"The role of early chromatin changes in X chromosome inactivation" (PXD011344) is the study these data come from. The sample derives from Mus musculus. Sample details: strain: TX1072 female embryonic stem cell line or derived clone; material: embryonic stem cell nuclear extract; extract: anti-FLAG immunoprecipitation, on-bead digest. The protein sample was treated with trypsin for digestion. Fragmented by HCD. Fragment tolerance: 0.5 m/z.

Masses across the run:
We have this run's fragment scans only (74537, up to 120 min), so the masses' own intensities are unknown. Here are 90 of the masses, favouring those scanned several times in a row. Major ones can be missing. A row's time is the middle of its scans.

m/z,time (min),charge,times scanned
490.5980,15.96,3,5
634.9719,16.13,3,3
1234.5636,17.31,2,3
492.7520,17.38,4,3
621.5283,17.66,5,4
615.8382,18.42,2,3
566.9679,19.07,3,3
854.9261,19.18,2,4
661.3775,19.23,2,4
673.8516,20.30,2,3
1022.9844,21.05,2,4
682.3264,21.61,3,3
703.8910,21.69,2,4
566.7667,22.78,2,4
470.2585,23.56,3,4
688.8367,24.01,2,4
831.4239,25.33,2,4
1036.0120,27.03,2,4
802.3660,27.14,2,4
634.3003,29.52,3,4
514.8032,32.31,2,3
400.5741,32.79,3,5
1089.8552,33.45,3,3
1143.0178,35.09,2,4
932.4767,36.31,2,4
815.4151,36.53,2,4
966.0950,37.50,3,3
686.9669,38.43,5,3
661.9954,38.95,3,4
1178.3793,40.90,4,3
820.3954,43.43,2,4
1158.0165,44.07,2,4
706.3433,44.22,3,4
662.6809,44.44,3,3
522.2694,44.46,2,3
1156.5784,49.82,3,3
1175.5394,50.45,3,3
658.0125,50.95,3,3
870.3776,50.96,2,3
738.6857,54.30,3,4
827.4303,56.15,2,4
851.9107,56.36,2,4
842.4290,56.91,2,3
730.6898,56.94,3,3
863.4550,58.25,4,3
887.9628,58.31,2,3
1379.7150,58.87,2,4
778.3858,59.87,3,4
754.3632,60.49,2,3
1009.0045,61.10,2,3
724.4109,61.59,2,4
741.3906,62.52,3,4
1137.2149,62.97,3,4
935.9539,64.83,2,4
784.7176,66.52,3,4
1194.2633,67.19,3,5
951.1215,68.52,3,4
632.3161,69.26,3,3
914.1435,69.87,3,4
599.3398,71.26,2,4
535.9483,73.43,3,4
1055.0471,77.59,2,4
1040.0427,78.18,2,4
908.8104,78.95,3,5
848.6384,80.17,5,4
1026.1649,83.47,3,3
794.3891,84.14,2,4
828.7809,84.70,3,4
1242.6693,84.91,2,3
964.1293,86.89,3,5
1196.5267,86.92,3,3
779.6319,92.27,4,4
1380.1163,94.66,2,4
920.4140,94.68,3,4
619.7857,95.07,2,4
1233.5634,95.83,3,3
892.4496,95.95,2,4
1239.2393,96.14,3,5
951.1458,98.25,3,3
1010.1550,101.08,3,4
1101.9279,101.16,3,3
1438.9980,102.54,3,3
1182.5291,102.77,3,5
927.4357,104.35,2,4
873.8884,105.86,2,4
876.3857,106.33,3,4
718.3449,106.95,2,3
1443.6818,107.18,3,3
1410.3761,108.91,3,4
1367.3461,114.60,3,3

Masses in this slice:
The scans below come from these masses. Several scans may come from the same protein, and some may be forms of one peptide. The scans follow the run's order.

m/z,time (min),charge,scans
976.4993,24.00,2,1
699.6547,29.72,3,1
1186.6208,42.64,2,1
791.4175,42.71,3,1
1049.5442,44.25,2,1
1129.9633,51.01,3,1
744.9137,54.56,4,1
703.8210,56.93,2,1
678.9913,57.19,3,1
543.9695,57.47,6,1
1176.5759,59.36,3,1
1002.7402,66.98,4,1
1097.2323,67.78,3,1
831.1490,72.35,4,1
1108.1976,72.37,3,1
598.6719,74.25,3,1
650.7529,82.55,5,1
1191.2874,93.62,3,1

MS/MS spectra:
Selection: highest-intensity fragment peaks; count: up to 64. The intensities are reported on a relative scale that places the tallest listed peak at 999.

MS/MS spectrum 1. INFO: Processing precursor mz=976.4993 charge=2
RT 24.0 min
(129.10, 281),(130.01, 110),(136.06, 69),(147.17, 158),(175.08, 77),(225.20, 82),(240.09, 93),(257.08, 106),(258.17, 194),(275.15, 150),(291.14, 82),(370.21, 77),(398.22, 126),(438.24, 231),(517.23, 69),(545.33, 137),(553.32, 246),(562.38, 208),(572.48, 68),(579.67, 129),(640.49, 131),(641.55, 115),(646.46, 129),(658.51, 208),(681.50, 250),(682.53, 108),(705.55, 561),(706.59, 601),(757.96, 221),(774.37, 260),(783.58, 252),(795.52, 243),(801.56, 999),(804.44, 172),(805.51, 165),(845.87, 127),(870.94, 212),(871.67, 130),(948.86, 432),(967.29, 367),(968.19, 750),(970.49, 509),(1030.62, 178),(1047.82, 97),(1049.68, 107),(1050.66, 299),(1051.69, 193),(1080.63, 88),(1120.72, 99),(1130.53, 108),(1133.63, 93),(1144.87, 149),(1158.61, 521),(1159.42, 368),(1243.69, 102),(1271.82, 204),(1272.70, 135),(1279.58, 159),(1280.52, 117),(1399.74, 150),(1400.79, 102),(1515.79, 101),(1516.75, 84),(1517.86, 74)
Assigned peaks:
| m/z | ion |
|---|---|
| 1158.61 | b9 |
| 1159.42 | b9 iso1 |
| 967.29 | precursor-H2O²⁺ |
| 1050.66 | y8 |
| 129.10 | a1 or y1-H2O |
| 774.37 | b6 |
| 681.50 | y5 |
| 553.32 | y4 |
| 438.24 | y3 |
| 757.96 | b12²⁺ |
| 1271.82 | b10 |
| 258.17 | y2-NH3 |
| 1051.69 | y8 iso1 |
| 1030.62 | b8 |
| 147.17 | y1 |
| 1399.74 | b11 |
| 275.15 | y2 |
| 545.33 | b4 |
| 1272.70 | b10 iso1 |
| 646.46 | b5 |
| 398.22 | b3 |
| 682.53 | y5 iso1 |
| 257.08 | a2 or y2-H2O |
| 1400.79 | b11 iso1 |
| 370.21 | a3 |
| 136.06 | Imm-Y |
Putative IDs:
  RQIFTQQQQLQDYQK, probability 99%

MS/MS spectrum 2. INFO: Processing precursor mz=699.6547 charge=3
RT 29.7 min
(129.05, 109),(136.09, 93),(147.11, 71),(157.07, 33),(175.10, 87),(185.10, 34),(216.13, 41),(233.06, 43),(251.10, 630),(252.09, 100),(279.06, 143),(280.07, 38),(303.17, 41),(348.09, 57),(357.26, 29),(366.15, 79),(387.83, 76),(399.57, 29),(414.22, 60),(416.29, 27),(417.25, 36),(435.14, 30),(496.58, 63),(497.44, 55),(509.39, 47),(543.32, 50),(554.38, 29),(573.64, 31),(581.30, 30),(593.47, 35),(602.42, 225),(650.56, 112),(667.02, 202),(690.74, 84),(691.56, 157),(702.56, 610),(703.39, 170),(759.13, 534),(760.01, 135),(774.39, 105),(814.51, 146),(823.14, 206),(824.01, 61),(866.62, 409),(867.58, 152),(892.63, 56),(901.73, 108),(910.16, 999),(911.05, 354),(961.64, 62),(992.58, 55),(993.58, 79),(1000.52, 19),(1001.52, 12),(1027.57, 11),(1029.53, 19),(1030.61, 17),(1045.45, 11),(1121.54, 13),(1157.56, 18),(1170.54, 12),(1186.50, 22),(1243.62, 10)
Assigned peaks:
| m/z | ion |
|---|---|
| 910.16 | y16²⁺ |
| 251.10 | a2 |
| 702.56 | y12²⁺ |
| 759.13 | y13²⁺ |
| 866.62 | y15²⁺ |
| 602.42 | y10²⁺ |
| 823.14 | y14²⁺ |
| 667.02 | y11²⁺ |
| 279.06 | b2 |
| 774.39 | y6 |
| 136.09 | Imm-Y |
| 175.10 | y1 |
| 366.15 | b3 |
| 387.83 | y6²⁺ |
| 348.09 | b3-H2O |
| 509.39 | y8²⁺ |
| 157.07 | y1-H2O |
| 435.14 | b4-H2O |
| 581.30 | b5 |
| 1186.50 | y10-NH3 |
Putative IDs:
  DYSSQIAEGEQDSNLRER, probability 99%

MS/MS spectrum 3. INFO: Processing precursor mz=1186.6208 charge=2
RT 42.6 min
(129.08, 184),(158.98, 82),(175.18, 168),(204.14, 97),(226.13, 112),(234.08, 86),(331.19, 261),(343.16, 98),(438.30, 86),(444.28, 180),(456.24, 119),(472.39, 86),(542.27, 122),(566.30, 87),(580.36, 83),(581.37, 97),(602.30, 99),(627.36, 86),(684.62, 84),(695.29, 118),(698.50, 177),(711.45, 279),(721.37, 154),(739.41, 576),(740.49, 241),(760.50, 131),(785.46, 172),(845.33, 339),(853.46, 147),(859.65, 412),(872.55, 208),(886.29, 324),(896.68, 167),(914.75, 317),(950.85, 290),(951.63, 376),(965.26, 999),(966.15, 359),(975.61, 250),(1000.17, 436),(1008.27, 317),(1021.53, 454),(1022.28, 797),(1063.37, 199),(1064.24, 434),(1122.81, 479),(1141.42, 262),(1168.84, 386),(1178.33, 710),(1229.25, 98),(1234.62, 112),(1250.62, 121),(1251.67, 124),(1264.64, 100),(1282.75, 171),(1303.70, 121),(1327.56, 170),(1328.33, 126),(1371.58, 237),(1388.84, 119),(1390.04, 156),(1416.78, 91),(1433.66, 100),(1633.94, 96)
Assigned peaks:
| m/z | ion |
|---|---|
| 965.26 | b9 or b18²⁺ |
| 739.41 | b7 |
| 1122.81 | y10 |
| 1021.53 | b19²⁺ |
| 886.29 | y16²⁺ |
| 711.45 | a7 or y6-NH3 |
| 331.19 | y3 |
| 740.49 | b7 iso1 |
| 872.55 | y8 |
| 129.08 | y1-H2O |
| 444.28 | y4 |
| 785.46 | y7 |
| 896.68 | b17²⁺ |
| 721.37 | b7-H2O |
| 1250.62 | b12 |
| 456.24 | b5-H2O |
| 602.30 | b6 |
| 343.16 | b4-H2O |
| 581.37 | y5 |
| 1633.94 | y15 |
| 234.08 | y2 |
| 158.98 | a2 |
Putative IDs:
  VSSSIQHPETALHISGFHLPSK, probability 90%

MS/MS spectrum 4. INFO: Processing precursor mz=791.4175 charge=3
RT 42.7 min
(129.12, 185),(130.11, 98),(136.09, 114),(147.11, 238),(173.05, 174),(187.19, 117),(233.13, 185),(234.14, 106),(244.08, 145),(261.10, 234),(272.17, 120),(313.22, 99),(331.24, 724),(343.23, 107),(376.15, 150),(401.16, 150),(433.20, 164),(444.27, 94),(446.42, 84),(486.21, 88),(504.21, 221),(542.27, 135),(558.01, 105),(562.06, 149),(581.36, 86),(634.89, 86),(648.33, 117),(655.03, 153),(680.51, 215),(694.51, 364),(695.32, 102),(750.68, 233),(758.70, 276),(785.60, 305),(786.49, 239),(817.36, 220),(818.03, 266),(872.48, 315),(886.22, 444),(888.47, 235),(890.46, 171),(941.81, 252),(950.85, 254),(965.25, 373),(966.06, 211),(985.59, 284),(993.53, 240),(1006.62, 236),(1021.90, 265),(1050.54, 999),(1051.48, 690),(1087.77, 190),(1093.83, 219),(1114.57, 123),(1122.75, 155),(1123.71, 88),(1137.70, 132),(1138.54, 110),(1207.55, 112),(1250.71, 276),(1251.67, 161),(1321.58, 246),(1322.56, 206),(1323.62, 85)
The same neutral mass as scan 3, at another charge and at about the same time. Shared peaks include that scan's b19²⁺, y2, y3, y4, y5, y8, y10 and y16²⁺.
Assigned peaks:
| m/z | ion |
|---|---|
| 1050.54 | y19²⁺ |
| 331.24 | y3 |
| 886.22 | y16²⁺ |
| 965.25 | b18²⁺ |
| 694.51 | b13²⁺ |
| 872.48 | y8 |
| 985.59 | y9 |
| 1250.71 | b12 |
| 758.70 | y21³⁺ |
| 1021.90 | b19²⁺ |
| 147.11 | y1 |
| 1006.62 | y18²⁺ |
| 817.36 | y15²⁺ |
| 1093.83 | y20²⁺ |
| 129.12 | y1-H2O |
| 1251.67 | b12 iso1 |
| 1122.75 | y10 |
| 562.06 | y10²⁺ |
| 187.19 | b2 |
| 343.23 | b4-H2O |
| 234.14 | y2 |
| 313.22 | y3-H2O |
| 444.27 | y4 |
| 1123.71 | y10 iso1 |
| 581.36 | y5 |
Putative IDs:
  VSSSIQHPETALHISGFHLPSK, probability 99%

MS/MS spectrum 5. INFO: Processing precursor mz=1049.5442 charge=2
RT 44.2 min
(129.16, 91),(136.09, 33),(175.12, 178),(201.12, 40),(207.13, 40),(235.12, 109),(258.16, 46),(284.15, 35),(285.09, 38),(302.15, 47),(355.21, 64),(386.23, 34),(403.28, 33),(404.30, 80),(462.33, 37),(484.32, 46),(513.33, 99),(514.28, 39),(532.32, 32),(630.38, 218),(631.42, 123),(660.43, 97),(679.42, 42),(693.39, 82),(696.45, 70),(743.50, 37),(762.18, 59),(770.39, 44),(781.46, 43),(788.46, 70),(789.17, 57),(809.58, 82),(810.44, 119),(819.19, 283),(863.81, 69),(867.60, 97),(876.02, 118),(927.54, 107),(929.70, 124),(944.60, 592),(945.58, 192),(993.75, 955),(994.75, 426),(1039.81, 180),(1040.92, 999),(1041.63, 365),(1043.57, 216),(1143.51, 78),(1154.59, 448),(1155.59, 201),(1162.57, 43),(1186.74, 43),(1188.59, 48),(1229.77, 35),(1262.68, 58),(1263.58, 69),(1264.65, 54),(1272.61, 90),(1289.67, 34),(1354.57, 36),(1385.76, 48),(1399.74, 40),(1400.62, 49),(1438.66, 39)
Assigned peaks:
| m/z | ion |
|---|---|
| 1040.92 | precursor-H2O²⁺ |
| 944.60 | y7 |
| 1154.59 | b10 |
| 819.19 | y13²⁺ |
| 1155.59 | b10 iso1 |
| 945.58 | y7 iso1 |
| 175.12 | y1 |
| 876.02 | y14²⁺ |
| 235.12 | b2 |
| 927.54 | y7-NH3 |
| 513.33 | y4 |
| 660.43 | y5 |
| 1272.61 | y10-NH3 |
| 809.58 | b7 |
| 696.45 | b6 |
| 1188.59 | y9 |
| 1385.76 | y11-NH3 |
| 770.39 | y12²⁺ |
| 781.46 | a7 |
| 679.42 | b6-NH3 |
| 207.13 | a2 |
| 1438.66 | b12 |
| 514.28 | y4 iso1 |
| 462.33 | b4 |
| 1289.67 | y10 |
Putative IDs:
  YAINPHLTEDQRFPQLR, probability 99%

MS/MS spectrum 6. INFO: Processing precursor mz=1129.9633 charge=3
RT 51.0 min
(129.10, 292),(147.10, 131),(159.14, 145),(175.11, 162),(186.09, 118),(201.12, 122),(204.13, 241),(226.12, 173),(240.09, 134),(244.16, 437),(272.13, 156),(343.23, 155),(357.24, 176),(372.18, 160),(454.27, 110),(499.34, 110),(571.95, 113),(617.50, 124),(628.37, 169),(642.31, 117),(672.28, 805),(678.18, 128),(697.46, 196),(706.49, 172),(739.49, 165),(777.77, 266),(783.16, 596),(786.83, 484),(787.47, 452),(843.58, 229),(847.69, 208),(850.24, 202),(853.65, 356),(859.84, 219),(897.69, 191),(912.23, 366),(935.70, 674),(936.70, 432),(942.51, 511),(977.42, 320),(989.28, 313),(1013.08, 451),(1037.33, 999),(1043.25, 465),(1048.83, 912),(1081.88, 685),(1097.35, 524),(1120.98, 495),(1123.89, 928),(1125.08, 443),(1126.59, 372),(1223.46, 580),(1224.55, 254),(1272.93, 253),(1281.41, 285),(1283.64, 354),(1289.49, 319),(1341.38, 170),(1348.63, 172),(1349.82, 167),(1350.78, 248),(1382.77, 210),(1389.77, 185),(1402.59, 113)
Assigned peaks:
| m/z | ion |
|---|---|
| 1123.89 | precursor-H2O³⁺ |
| 1048.83 | b28³⁺ |
| 1223.46 | y22²⁺ or b11 |
| 942.51 | b8 |
| 244.16 | y2 |
| 1289.49 | b23²⁺ |
| 129.10 | y1-H2O |
| 1272.93 | y23²⁺ |
| 843.58 | b7 |
| 859.84 | b23³⁺ |
| 357.24 | y3 |
| 226.12 | y2-H2O |
| 706.49 | b6 |
| 1341.38 | y24²⁺ |
| 175.11 | b3²⁺ |
| 240.09 | b4²⁺ |
| 147.10 | y1 |
| 186.09 | b2 |
Putative IDs:
  KGYEEVHVPALKPKPFGSEEQLLPVEKLPK selected as M+1, probability 90%

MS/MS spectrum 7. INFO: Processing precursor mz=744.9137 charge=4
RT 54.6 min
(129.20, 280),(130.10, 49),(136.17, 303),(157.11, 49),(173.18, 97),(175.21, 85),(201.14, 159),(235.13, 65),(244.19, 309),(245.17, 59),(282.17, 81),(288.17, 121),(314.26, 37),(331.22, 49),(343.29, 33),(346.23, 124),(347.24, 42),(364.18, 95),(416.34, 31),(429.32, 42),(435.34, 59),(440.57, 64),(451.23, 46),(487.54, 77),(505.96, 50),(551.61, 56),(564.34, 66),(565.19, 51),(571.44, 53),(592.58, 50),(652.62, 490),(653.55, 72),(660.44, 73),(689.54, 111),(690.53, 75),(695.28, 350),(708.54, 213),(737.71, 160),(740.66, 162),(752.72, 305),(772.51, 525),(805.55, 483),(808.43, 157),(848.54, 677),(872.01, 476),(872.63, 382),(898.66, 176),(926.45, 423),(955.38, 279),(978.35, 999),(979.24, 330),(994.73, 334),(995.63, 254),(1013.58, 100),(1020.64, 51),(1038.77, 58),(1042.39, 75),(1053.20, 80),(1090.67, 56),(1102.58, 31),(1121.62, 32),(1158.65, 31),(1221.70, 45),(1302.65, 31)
Assigned peaks:
| m/z | ion |
|---|---|
| 978.35 | y17²⁺ |
| 848.54 | y22³⁺ |
| 772.51 | y20³⁺ |
| 652.62 | y17³⁺ |
| 805.55 | y21³⁺ |
| 872.01 | y23³⁺ |
| 926.45 | y24³⁺ |
| 695.28 | y18³⁺ |
| 752.72 | y13²⁺ |
| 136.17 | Imm-Y |
| 955.38 | y25³⁺ |
| 740.66 | precursor-H2O⁴⁺ |
| 737.71 | b13²⁺ |
| 201.14 | b2 |
| 808.43 | y14-NH3²⁺ or y14-H2O²⁺ |
| 346.23 | b3-H2O |
| 288.17 | y2 |
| 173.18 | a2 |
| 364.18 | b3 |
| 175.21 | y1 |
| 1042.39 | y18²⁺ |
| 660.44 | y11²⁺ |
| 564.34 | b5 |
| 435.34 | b4 |
| 505.96 | y8²⁺ |
| 157.11 | y1-H2O |
| 1102.58 | b10-NH3 |
Putative IDs:
  LSYAEVCQKPPKEPSPVLVQPLRELR, probability 99%

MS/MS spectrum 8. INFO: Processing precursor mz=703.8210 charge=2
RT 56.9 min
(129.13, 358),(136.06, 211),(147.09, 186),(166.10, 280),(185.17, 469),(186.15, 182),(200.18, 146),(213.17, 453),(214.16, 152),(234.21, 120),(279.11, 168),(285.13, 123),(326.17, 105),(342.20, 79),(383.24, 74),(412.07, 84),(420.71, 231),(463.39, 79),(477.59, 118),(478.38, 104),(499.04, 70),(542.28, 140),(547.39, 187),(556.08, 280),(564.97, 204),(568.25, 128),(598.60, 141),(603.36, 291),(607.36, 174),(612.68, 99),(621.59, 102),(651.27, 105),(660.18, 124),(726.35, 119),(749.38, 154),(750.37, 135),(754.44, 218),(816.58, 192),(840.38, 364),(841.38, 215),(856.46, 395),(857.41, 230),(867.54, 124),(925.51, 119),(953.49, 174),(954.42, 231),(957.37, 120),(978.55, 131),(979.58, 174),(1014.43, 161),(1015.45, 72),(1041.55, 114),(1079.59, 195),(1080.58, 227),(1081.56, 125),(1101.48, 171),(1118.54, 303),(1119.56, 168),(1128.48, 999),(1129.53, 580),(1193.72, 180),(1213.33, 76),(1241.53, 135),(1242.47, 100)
Assigned peaks:
| m/z | ion |
|---|---|
| 1128.48 | b11 |
| 1129.53 | b11 iso1 |
| 856.46 | b8 |
| 1118.54 | y10 |
| 166.10 | y1 |
| 857.41 | b8 iso1 |
| 564.97 | b11²⁺ |
| 147.09 | a2 |
| 1101.48 | y10-NH3 |
| 279.11 | y2 |
| 1119.56 | y10 iso1 |
| 1014.43 | b10 |
| 1241.53 | b12 |
| 957.37 | b9 |
| 1242.47 | b12 iso1 |
| 1015.45 | b10 iso1 |
Putative IDs:
  SSNPADHFTGNIF, probability 98%

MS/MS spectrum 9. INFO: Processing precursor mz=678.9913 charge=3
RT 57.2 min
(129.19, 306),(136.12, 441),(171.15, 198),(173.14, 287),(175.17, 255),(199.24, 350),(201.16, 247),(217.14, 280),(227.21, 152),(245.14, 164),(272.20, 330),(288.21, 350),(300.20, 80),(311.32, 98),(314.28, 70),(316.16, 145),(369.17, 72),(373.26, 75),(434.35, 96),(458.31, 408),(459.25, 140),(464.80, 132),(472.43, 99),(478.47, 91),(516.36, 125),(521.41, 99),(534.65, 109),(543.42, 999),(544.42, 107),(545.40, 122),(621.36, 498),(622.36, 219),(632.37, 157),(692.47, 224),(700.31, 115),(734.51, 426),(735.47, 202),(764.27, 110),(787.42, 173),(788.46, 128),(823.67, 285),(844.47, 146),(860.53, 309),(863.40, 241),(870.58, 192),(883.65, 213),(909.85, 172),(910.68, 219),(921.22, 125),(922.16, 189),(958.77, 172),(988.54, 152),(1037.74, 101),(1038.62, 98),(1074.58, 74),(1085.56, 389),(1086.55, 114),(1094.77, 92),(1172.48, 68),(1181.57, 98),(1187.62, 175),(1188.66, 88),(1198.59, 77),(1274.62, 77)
Assigned peaks:
| m/z | ion |
|---|---|
| 621.36 | y5 |
| 136.12 | Imm-Y |
| 734.51 | y6 |
| 458.31 | y4 |
| 272.20 | y2 |
| 217.14 | b2 |
| 175.17 | y1 |
| 201.16 | y3²⁺ |
| 863.40 | y7 |
| 622.36 | y5 iso1 |
| 735.47 | y6 iso1 |
| 922.16 | b17-H2O²⁺ |
| 1187.62 | y11 |
| 459.25 | y4 iso1 |
| 521.41 | b10-H2O²⁺ |
| 311.32 | y5²⁺ |
| 1188.66 | y11 iso1 |
| 1274.62 | y12 |
| 314.28 | b3 |
| 1172.48 | b11 |
Putative IDs:
  TDPFYHSPGGLELYGEPR, probability 99%

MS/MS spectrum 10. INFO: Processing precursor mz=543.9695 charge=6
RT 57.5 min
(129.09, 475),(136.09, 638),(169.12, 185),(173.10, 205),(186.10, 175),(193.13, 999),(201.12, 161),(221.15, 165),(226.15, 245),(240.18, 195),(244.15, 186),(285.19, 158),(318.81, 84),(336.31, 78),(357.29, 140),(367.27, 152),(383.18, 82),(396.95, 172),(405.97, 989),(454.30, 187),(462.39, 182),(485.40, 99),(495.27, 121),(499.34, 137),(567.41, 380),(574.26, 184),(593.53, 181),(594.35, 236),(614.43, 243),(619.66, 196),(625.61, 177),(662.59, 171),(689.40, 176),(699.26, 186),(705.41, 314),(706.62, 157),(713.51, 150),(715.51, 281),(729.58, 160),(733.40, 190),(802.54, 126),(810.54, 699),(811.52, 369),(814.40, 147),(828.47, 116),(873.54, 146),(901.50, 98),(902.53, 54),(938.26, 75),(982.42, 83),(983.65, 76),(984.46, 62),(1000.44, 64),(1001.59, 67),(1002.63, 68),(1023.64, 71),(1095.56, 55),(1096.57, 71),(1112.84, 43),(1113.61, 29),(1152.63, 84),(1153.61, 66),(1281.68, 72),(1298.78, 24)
Assigned peaks:
| m/z | ion |
|---|---|
| 193.13 | a2 |
| 405.97 | y7²⁺ |
| 810.54 | y7 |
| 136.09 | Imm-Y |
| 129.09 | y1-H2O |
| 811.52 | y7 iso1 |
| 715.51 | b6 |
| 226.15 | y2-H2O |
| 614.43 | y5 |
| 699.26 | b19³⁺ |
| 244.15 | y2 |
| 462.39 | y8²⁺ |
| 221.15 | b2 |
| 713.51 | y6 |
| 814.40 | b7 |
| 357.29 | y3 |
| 485.40 | y4 |
| 982.42 | b9 |
| 1095.56 | b10 |
Putative IDs:
  GYEEVHVPALKPKPFGSEEQLLPVEKLPK, probability 99%

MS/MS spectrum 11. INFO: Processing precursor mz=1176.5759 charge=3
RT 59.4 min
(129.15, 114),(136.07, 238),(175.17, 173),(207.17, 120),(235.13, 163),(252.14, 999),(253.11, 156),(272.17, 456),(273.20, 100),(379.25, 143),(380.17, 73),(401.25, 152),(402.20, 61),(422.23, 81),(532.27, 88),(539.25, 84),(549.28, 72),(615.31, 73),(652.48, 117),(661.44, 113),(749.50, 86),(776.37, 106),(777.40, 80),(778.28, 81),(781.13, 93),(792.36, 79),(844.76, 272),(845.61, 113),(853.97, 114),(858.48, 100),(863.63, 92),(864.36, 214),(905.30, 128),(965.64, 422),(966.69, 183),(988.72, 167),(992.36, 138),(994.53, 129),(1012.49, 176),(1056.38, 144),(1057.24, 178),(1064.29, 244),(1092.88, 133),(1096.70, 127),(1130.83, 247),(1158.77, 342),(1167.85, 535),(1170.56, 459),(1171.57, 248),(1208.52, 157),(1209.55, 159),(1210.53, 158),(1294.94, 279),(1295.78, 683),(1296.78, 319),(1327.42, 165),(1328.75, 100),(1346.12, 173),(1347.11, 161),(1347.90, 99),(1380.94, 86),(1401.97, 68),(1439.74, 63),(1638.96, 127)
Assigned peaks:
| m/z | ion |
|---|---|
| 252.14 | b2 |
| 1295.78 | y11 |
| 1170.56 | precursor-H2O³⁺ |
| 965.64 | y17²⁺ |
| 1296.78 | y11 iso1 |
| 136.07 | Imm-Y |
| 1012.49 | b18²⁺ or b27³⁺ |
| 175.17 | y1 |
| 235.13 | b2-NH3 |
| 379.25 | y3 |
| 1638.96 | y29²⁺ |
| 661.44 | b12²⁺ |
| 776.37 | y7-H2O |
| 532.27 | b5-NH3 |
| 422.23 | a4 |
| 549.28 | b5 |
| 1401.97 | y24-H2O²⁺ |
| 1439.74 | y25²⁺ |
Putative IDs:
  HNPTVTGQQEQTYLPKEAPILQMEQN[Deamidated]GDFGR, probability 35%
  HNPTVTGQQEQTYLPKEAPILQMEQNGDFGR selected as M+1, probability 35%
A deamidated peptide is hard to tell from a heavier isotope of the unmodified one.

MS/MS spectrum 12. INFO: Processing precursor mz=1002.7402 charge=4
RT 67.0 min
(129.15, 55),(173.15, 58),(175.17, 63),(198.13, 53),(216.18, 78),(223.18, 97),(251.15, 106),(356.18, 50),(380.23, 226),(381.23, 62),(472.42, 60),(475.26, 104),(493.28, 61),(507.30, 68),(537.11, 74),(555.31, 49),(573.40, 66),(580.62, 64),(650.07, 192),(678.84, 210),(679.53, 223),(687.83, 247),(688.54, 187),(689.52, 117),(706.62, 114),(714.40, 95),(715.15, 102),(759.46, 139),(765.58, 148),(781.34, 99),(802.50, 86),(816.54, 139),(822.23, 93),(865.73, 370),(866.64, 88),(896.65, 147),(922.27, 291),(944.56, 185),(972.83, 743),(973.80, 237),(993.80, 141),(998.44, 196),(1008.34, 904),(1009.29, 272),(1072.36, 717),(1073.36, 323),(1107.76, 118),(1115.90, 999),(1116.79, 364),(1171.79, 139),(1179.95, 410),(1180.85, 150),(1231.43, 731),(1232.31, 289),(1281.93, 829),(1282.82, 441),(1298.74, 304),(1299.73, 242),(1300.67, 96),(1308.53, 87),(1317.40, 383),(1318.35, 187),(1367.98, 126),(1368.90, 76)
Assigned peaks:
| m/z | ion |
|---|---|
| 1115.90 | y19²⁺ |
| 1008.34 | y17²⁺ |
| 1281.93 | y22²⁺ |
| 972.83 | y16²⁺ |
| 1231.43 | y21²⁺ |
| 1072.36 | y18²⁺ or b10 |
| 1179.95 | y20²⁺ |
| 1317.40 | y23²⁺ |
| 865.73 | y14²⁺ |
| 1298.74 | y35³⁺ |
| 922.27 | y15²⁺ |
| 687.83 | b13²⁺ |
| 380.23 | b7²⁺ |
| 944.56 | b9 |
| 765.58 | y12²⁺ |
| 759.46 | b7 |
| 816.54 | b8 |
| 1367.98 | y24²⁺ |
| 715.15 | y18³⁺ |
| 822.23 | y13²⁺ |
| 573.40 | b6 |
| 175.17 | y1 |
| 472.42 | b5 |
| 555.31 | b6-H2O |
Putative IDs:
  LPSSSTWGQQSNTATCQSQATLSLAEIQKLEEERER selected as M+1, probability 55%
  LPSSSTWGQQSNTATCQSQATLSLAEIQ[Deamidated]KLEEERER, probability 20%
  LPSSSTWGQQSNTATCQSQ[Deamidated]ATLSLAEIQKLEEERER, probability 5%
  LPSSSTWGQQSNTATCQ[Deamidated]SQATLSLAEIQKLEEERER, probability 5%
A deamidated peptide is hard to tell from a heavier isotope of the unmodified one.

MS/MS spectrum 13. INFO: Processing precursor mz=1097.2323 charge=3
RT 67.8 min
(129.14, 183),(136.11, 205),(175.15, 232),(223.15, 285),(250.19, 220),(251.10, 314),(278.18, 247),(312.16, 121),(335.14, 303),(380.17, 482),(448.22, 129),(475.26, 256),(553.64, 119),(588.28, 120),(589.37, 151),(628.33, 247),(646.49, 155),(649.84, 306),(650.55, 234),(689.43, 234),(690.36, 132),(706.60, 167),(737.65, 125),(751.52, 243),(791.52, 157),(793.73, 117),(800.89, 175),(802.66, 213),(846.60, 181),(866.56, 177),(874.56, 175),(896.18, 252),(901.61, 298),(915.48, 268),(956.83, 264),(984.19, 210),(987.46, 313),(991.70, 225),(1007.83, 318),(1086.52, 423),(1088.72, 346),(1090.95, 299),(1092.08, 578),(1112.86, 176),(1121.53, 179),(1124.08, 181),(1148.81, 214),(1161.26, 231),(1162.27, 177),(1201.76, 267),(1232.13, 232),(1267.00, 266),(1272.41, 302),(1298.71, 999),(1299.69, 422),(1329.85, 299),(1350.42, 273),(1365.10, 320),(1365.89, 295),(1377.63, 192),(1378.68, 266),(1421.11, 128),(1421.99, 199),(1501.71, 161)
Assigned peaks:
| m/z | ion |
|---|---|
| 1086.52 | y11 |
| 1365.10 | y26²⁺ |
| 1007.83 | y19²⁺ |
| 987.46 | y10 |
| 335.14 | b3 |
| 1272.41 | y24²⁺ |
| 1329.85 | y25²⁺ |
| 915.48 | y17²⁺ |
| 956.83 | b18²⁺ |
| 628.33 | y7-H2O |
| 278.18 | b2 |
| 689.43 | y13²⁺ |
| 136.11 | Imm-Y |
| 1421.99 | y27²⁺ |
| 1377.63 | y13 |
| 846.60 | y16²⁺ |
| 1121.53 | y21²⁺ |
| 874.56 | y9 |
| 646.49 | y7 |
| 589.37 | y6 |
| 448.22 | b4 |
Putative IDs:
  NYGILADATEQVGQ[Deamidated]HKDAYQVILDGVKGGTK, probability 30%
  NYGILADATEQ[Deamidated]VGQHKDAYQVILDGVKGGTK, probability 25%
  NYGILADATEQVGQHKDAYQ[Deamidated]VILDGVKGGTK, probability 20%
  NYGILADATEQVGQHKDAYQVILDGVKGGTK selected as M+1, probability 15%

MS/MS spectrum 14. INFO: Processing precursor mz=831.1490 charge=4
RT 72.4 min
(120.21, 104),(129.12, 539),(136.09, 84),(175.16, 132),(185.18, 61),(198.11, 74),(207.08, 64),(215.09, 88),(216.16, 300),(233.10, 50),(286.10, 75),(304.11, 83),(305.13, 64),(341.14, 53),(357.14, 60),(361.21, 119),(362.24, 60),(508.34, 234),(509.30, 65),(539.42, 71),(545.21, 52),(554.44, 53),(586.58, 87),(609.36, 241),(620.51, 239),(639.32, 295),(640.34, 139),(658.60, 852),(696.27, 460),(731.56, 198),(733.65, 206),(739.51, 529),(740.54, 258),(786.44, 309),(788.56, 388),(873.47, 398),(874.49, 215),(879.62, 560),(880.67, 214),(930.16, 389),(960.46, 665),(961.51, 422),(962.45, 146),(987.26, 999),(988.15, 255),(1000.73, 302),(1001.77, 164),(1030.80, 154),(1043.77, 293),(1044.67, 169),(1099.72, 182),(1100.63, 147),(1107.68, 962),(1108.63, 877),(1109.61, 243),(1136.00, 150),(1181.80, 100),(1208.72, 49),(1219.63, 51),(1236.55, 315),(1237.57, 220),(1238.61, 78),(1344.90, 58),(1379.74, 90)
Assigned peaks:
| m/z | ion |
|---|---|
| 987.26 | b19²⁺ |
| 1107.68 | y8 |
| 658.60 | b19³⁺ |
| 960.46 | y7 |
| 739.51 | b21³⁺ |
| 696.27 | b20³⁺ |
| 961.51 | y7 iso1 |
| 873.47 | y6 |
| 930.16 | b18²⁺ |
| 788.56 | b15²⁺ |
| 1236.55 | y9 |
| 786.44 | y5 |
| 216.16 | b2 |
| 639.32 | y4 |
| 1043.77 | b20²⁺ |
| 620.51 | b18³⁺ |
| 508.34 | y3 |
| 1237.57 | y9 iso1 |
| 874.49 | y6 iso1 |
| 1099.72 | y19²⁺ |
| 640.34 | y4 iso1 |
| 175.16 | y1 |
| 361.21 | y2 |
| 120.21 | Imm-F |
| 1181.80 | b22²⁺ or b11 |
| 198.11 | b2-H2O |
| 509.30 | y3 iso1 |
| 1219.63 | y9-NH3 |
Putative IDs:
  SKPLQEAVDRGHAADGPENLEFSSFMFWR, probability 99%

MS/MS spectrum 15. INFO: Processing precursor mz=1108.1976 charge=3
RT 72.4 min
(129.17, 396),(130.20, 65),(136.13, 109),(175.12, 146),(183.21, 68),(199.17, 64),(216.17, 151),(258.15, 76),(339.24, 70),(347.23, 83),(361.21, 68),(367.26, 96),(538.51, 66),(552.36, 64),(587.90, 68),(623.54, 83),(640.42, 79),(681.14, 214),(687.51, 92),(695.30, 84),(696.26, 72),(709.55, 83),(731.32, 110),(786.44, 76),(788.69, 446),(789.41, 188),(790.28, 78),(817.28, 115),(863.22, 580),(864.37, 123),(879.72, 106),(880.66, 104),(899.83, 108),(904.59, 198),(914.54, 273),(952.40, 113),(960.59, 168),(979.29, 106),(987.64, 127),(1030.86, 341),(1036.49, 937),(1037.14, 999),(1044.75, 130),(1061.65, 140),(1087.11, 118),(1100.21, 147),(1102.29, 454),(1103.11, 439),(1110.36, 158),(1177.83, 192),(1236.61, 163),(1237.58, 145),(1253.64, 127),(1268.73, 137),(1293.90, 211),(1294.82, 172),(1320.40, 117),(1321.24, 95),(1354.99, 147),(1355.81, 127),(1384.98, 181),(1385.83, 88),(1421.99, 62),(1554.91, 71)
Assigned peaks:
| m/z | ion |
|---|---|
| 1036.49 | y27³⁺ |
| 1102.29 | precursor-H2O³⁺ |
| 788.69 | b15²⁺ |
| 1177.83 | y20²⁺ |
| 1384.98 | y24²⁺ |
| 960.59 | y7 |
| 1236.61 | y9 |
| 216.17 | b2 |
| 175.12 | y1 |
| 1237.58 | y9 iso1 |
| 1268.73 | b24²⁺ |
| 1320.40 | y23²⁺ |
| 817.28 | b16²⁺ or b23³⁺ |
| 731.32 | b14²⁺ |
| 695.30 | b13²⁺ |
| 786.44 | y5 |
| 361.21 | y2 |
| 199.17 | b2-NH3 |
Putative IDs:
  SKPLQEAVDRGHAADGPENLEFSSFMFWR selected as M+1, probability 50%
  SKPLQ[Deamidated]EAVDRGHAADGPENLEFSSFMFWR, probability 15%
  SKPLQEAVDRGHAADGPEN[Deamidated]LEFSSFMFWR, probability 10%

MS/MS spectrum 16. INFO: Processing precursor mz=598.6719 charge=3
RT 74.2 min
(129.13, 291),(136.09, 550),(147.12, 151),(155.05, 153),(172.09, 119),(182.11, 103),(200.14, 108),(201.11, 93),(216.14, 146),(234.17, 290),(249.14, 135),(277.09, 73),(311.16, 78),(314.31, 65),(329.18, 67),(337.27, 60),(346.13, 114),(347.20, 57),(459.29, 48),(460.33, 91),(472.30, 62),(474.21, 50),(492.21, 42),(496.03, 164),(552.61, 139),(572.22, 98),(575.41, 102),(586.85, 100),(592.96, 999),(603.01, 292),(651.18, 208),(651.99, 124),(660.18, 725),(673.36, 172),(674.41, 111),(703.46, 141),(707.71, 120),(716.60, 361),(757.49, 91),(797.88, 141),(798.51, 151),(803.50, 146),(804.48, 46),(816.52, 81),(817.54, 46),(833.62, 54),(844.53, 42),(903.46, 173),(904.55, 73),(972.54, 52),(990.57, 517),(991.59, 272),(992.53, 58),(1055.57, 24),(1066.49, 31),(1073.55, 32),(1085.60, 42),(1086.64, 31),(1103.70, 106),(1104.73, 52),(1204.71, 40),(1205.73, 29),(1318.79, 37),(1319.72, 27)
Assigned peaks:
| m/z | ion |
|---|---|
| 592.96 | precursor-H2O³⁺ |
| 660.18 | y12²⁺ |
| 136.09 | Imm-Y |
| 990.57 | y9 |
| 716.60 | y13²⁺ |
| 603.01 | y11²⁺ |
| 129.13 | y1-H2O |
| 234.17 | y2 |
| 991.59 | y9 iso1 |
| 903.46 | y8 |
| 673.36 | b6-H2O |
| 496.03 | y9²⁺ |
| 147.12 | y1 |
| 216.14 | y2-H2O |
| 703.46 | y6 |
| 797.88 | y14²⁺ |
| 552.61 | y10²⁺ |
| 172.09 | a2 |
| 346.13 | b3-NH3 |
| 200.14 | b2 |
| 1103.70 | y10 |
| 182.11 | b2-H2O |
| 575.41 | y5 |
| 572.22 | b5-H2O |
| 460.33 | y4 |
| 816.52 | y7 |
| 904.55 | y8 iso1 |
| 329.18 | y3-H2O |
| 833.62 | y15²⁺ |
| 1104.73 | y10 iso1 |
| 972.54 | y9-H2O |
| 459.29 | b4-NH3 |
| 817.54 | y7 iso1 |
| 804.48 | b7 |
| 1085.60 | y10-H2O |
| 1204.71 | y11 |
| 1318.79 | y12 |
| 1073.55 | b10-H2O |
| 1205.73 | y11 iso1 |
| 1319.72 | y12 iso1 |
Putative IDs:
  QAYLNTISSLKDLISK, probability 99%

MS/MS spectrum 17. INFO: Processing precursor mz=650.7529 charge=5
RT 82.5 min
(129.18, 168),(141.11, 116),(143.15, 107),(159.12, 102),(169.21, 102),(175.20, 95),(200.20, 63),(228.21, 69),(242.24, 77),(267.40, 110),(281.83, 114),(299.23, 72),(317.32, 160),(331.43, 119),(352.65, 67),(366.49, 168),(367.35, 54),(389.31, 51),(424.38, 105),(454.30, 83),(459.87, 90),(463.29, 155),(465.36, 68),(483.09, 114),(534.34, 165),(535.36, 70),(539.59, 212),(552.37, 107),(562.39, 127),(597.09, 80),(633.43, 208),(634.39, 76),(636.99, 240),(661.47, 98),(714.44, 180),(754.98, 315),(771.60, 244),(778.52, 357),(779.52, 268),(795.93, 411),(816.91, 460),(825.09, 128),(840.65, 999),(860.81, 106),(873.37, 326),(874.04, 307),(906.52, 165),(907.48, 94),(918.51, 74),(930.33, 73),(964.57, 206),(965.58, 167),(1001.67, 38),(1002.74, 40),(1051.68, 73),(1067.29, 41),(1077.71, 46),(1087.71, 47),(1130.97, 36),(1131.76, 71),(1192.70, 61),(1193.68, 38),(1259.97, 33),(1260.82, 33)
Assigned peaks:
| m/z | ion |
|---|---|
| 816.91 | y22³⁺ |
| 778.52 | y21³⁺ |
| 873.37 | y24³⁺ |
| 539.59 | y9²⁺ |
| 633.43 | b6 |
| 964.57 | y8 |
| 714.44 | b7-H2O |
| 534.34 | b5 |
| 906.52 | y25³⁺ |
| 317.32 | b6²⁺ |
| 825.09 | b16²⁺ |
| 141.11 | a2 |
| 483.09 | y8²⁺ |
| 552.37 | y4 |
| 860.81 | b17²⁺ |
| 169.21 | b2 |
| 175.20 | y1 |
| 459.87 | b9²⁺ |
| 454.30 | y7²⁺ |
| 597.09 | y10²⁺ |
| 634.39 | b6 iso1 |
| 918.51 | b9 |
| 1192.70 | y10 |
| 389.31 | y3 |
| 1077.71 | y9 |
| 1067.29 | y18²⁺ |
| 1193.68 | y10 iso1 |
| 1259.97 | y23²⁺ |
Putative IDs:
  APVEHVVADAGAFLRDAPLQDIGKNIYTIR, probability 99%

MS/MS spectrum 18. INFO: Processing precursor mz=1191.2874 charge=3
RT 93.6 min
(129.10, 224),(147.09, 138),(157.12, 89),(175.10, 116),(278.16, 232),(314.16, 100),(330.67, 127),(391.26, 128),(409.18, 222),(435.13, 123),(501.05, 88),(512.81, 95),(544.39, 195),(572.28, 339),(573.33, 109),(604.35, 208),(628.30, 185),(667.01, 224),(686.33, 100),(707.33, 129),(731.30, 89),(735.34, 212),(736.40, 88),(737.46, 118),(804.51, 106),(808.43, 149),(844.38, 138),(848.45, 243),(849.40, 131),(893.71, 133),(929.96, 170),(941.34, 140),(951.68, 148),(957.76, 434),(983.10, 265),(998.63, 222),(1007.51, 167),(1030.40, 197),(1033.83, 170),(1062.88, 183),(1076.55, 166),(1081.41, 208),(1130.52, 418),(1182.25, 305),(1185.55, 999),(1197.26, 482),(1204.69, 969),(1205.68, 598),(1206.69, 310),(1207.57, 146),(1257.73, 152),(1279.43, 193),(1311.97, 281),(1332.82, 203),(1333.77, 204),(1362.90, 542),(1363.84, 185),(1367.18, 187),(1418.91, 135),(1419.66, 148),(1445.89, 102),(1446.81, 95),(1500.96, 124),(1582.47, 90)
Assigned peaks:
| m/z | ion |
|---|---|
| 1185.55 | precursor-H2O³⁺ |
| 1204.69 | y10 |
| 1205.68 | y10 iso1 |
| 1362.90 | y23²⁺ |
| 572.28 | b5 |
| 983.10 | y16²⁺ |
| 848.45 | b7 |
| 667.01 | y11²⁺ |
| 409.18 | b4 |
| 998.63 | b17-H2O²⁺ |
| 735.34 | b6 |
| 1333.77 | y11 iso1 |
| 1332.82 | y11 |
| 1033.83 | y17²⁺ |
| 1007.51 | b17²⁺ |
| 1419.66 | y24²⁺ |
| 849.40 | b7 iso1 |
| 707.33 | a6 |
| 391.26 | b4-H2O |
| 1500.96 | y25²⁺ |
| 175.10 | y1 |
| 573.33 | b5 iso1 |
| 804.51 | b14²⁺ |
| 1445.89 | y12 |
| 1446.81 | y12 iso1 |
| 1582.47 | y26²⁺ |
| 157.12 | a2 or y1-H2O |
| 736.40 | b6 iso1 |
Putative IDs:
  IASHYYITNDTVQTYNQ[Deamidated]LLKPTLSEIELFR, probability 50%
  IASHYYITNDTVQTYN[Deamidated]QLLKPTLSEIELFR, probability 35%
Same sequence; the site is what is uncertain.

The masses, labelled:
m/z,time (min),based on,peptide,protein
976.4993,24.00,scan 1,RQIFTQQQQLQDYQK,Akap9
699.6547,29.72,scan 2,DYSSQIAEGEQDSNLRER,Ccdc160
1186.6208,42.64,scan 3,VSSSIQHPETALHISGFHLPSK,Nob1
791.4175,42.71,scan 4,VSSSIQHPETALHISGFHLPSK,Nob1
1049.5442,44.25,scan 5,YAINPHLTEDQRFPQLR,Nob1
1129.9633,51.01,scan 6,KGYEEVHVPALKPKPFGSEEQLLPVEKLPK selected as M+1,Snrnp200
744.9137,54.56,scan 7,LSYAEVCQKPPKEPSPVLVQPLRELR,Larp4
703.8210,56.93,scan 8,SSNPADHFTGNIF,Ccdc160
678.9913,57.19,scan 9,TDPFYHSPGGLELYGEPR,Akap9
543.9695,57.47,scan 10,GYEEVHVPALKPKPFGSEEQLLPVEKLPK,Snrnp200
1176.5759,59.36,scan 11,HNPTVTGQQEQTYLPKEAPILQMEQN[Deamidated]GDFGR (only a guess),"Larp4, if the peptide is right"
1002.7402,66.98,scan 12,LPSSSTWGQQSNTATCQSQATLSLAEIQKLEEERER selected as M+1 (uncertain),Gigyf2
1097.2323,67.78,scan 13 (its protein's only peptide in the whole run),NYGILADATEQVGQ[Deamidated]HKDAYQVILDGVKGGTK (modification uncertain),Api5 (rests on one peptide)
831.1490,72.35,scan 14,SKPLQEAVDRGHAADGPENLEFSSFMFWR,Nob1
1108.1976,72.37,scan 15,SKPLQEAVDRGHAADGPENLEFSSFMFWR selected as M+1 (uncertain),"Nob1, if the peptide is right"
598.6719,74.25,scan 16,QAYLNTISSLKDLISK,Akap9
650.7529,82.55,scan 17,APVEHVVADAGAFLRDAPLQDIGKNIYTIR,Nob1
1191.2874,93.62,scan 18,IASHYYITNDTVQTYNQ[Deamidated]LLKPTLSEIELFR (site uncertain),Snrnp200

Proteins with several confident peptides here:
- Scans 1, 9 and 16: 3 peptides of A-kinase anchor protein 9 (Akap9, Q70FJ1). These scans cover residues 254-268, 2882-2897 and 3700-3717 of its 3797 residues.
- Scans 2 and 8: 2 peptides of Coiled-coil domain-containing protein 160 (Ccdc160, Q3UYG1). These scans cover residues 65-82 and 311-323 of its 323 residues.
- Scans 3, 4, 5, 14 and 17: 4 peptides of RNA-binding protein NOB1 (Nob1, Q8BW10). These scans cover residues 2-31, 112-162 and 325-341 of its 403 residues. Scan 15 may belong here too.
- Scans 6, 10 and 18: 3 peptides of U5 small nuclear ribonucleoprotein 200 kDa helicase (Snrnp200, Q6P4T2). These scans cover residues 440-469 and 987-1016 of its 2136 residues.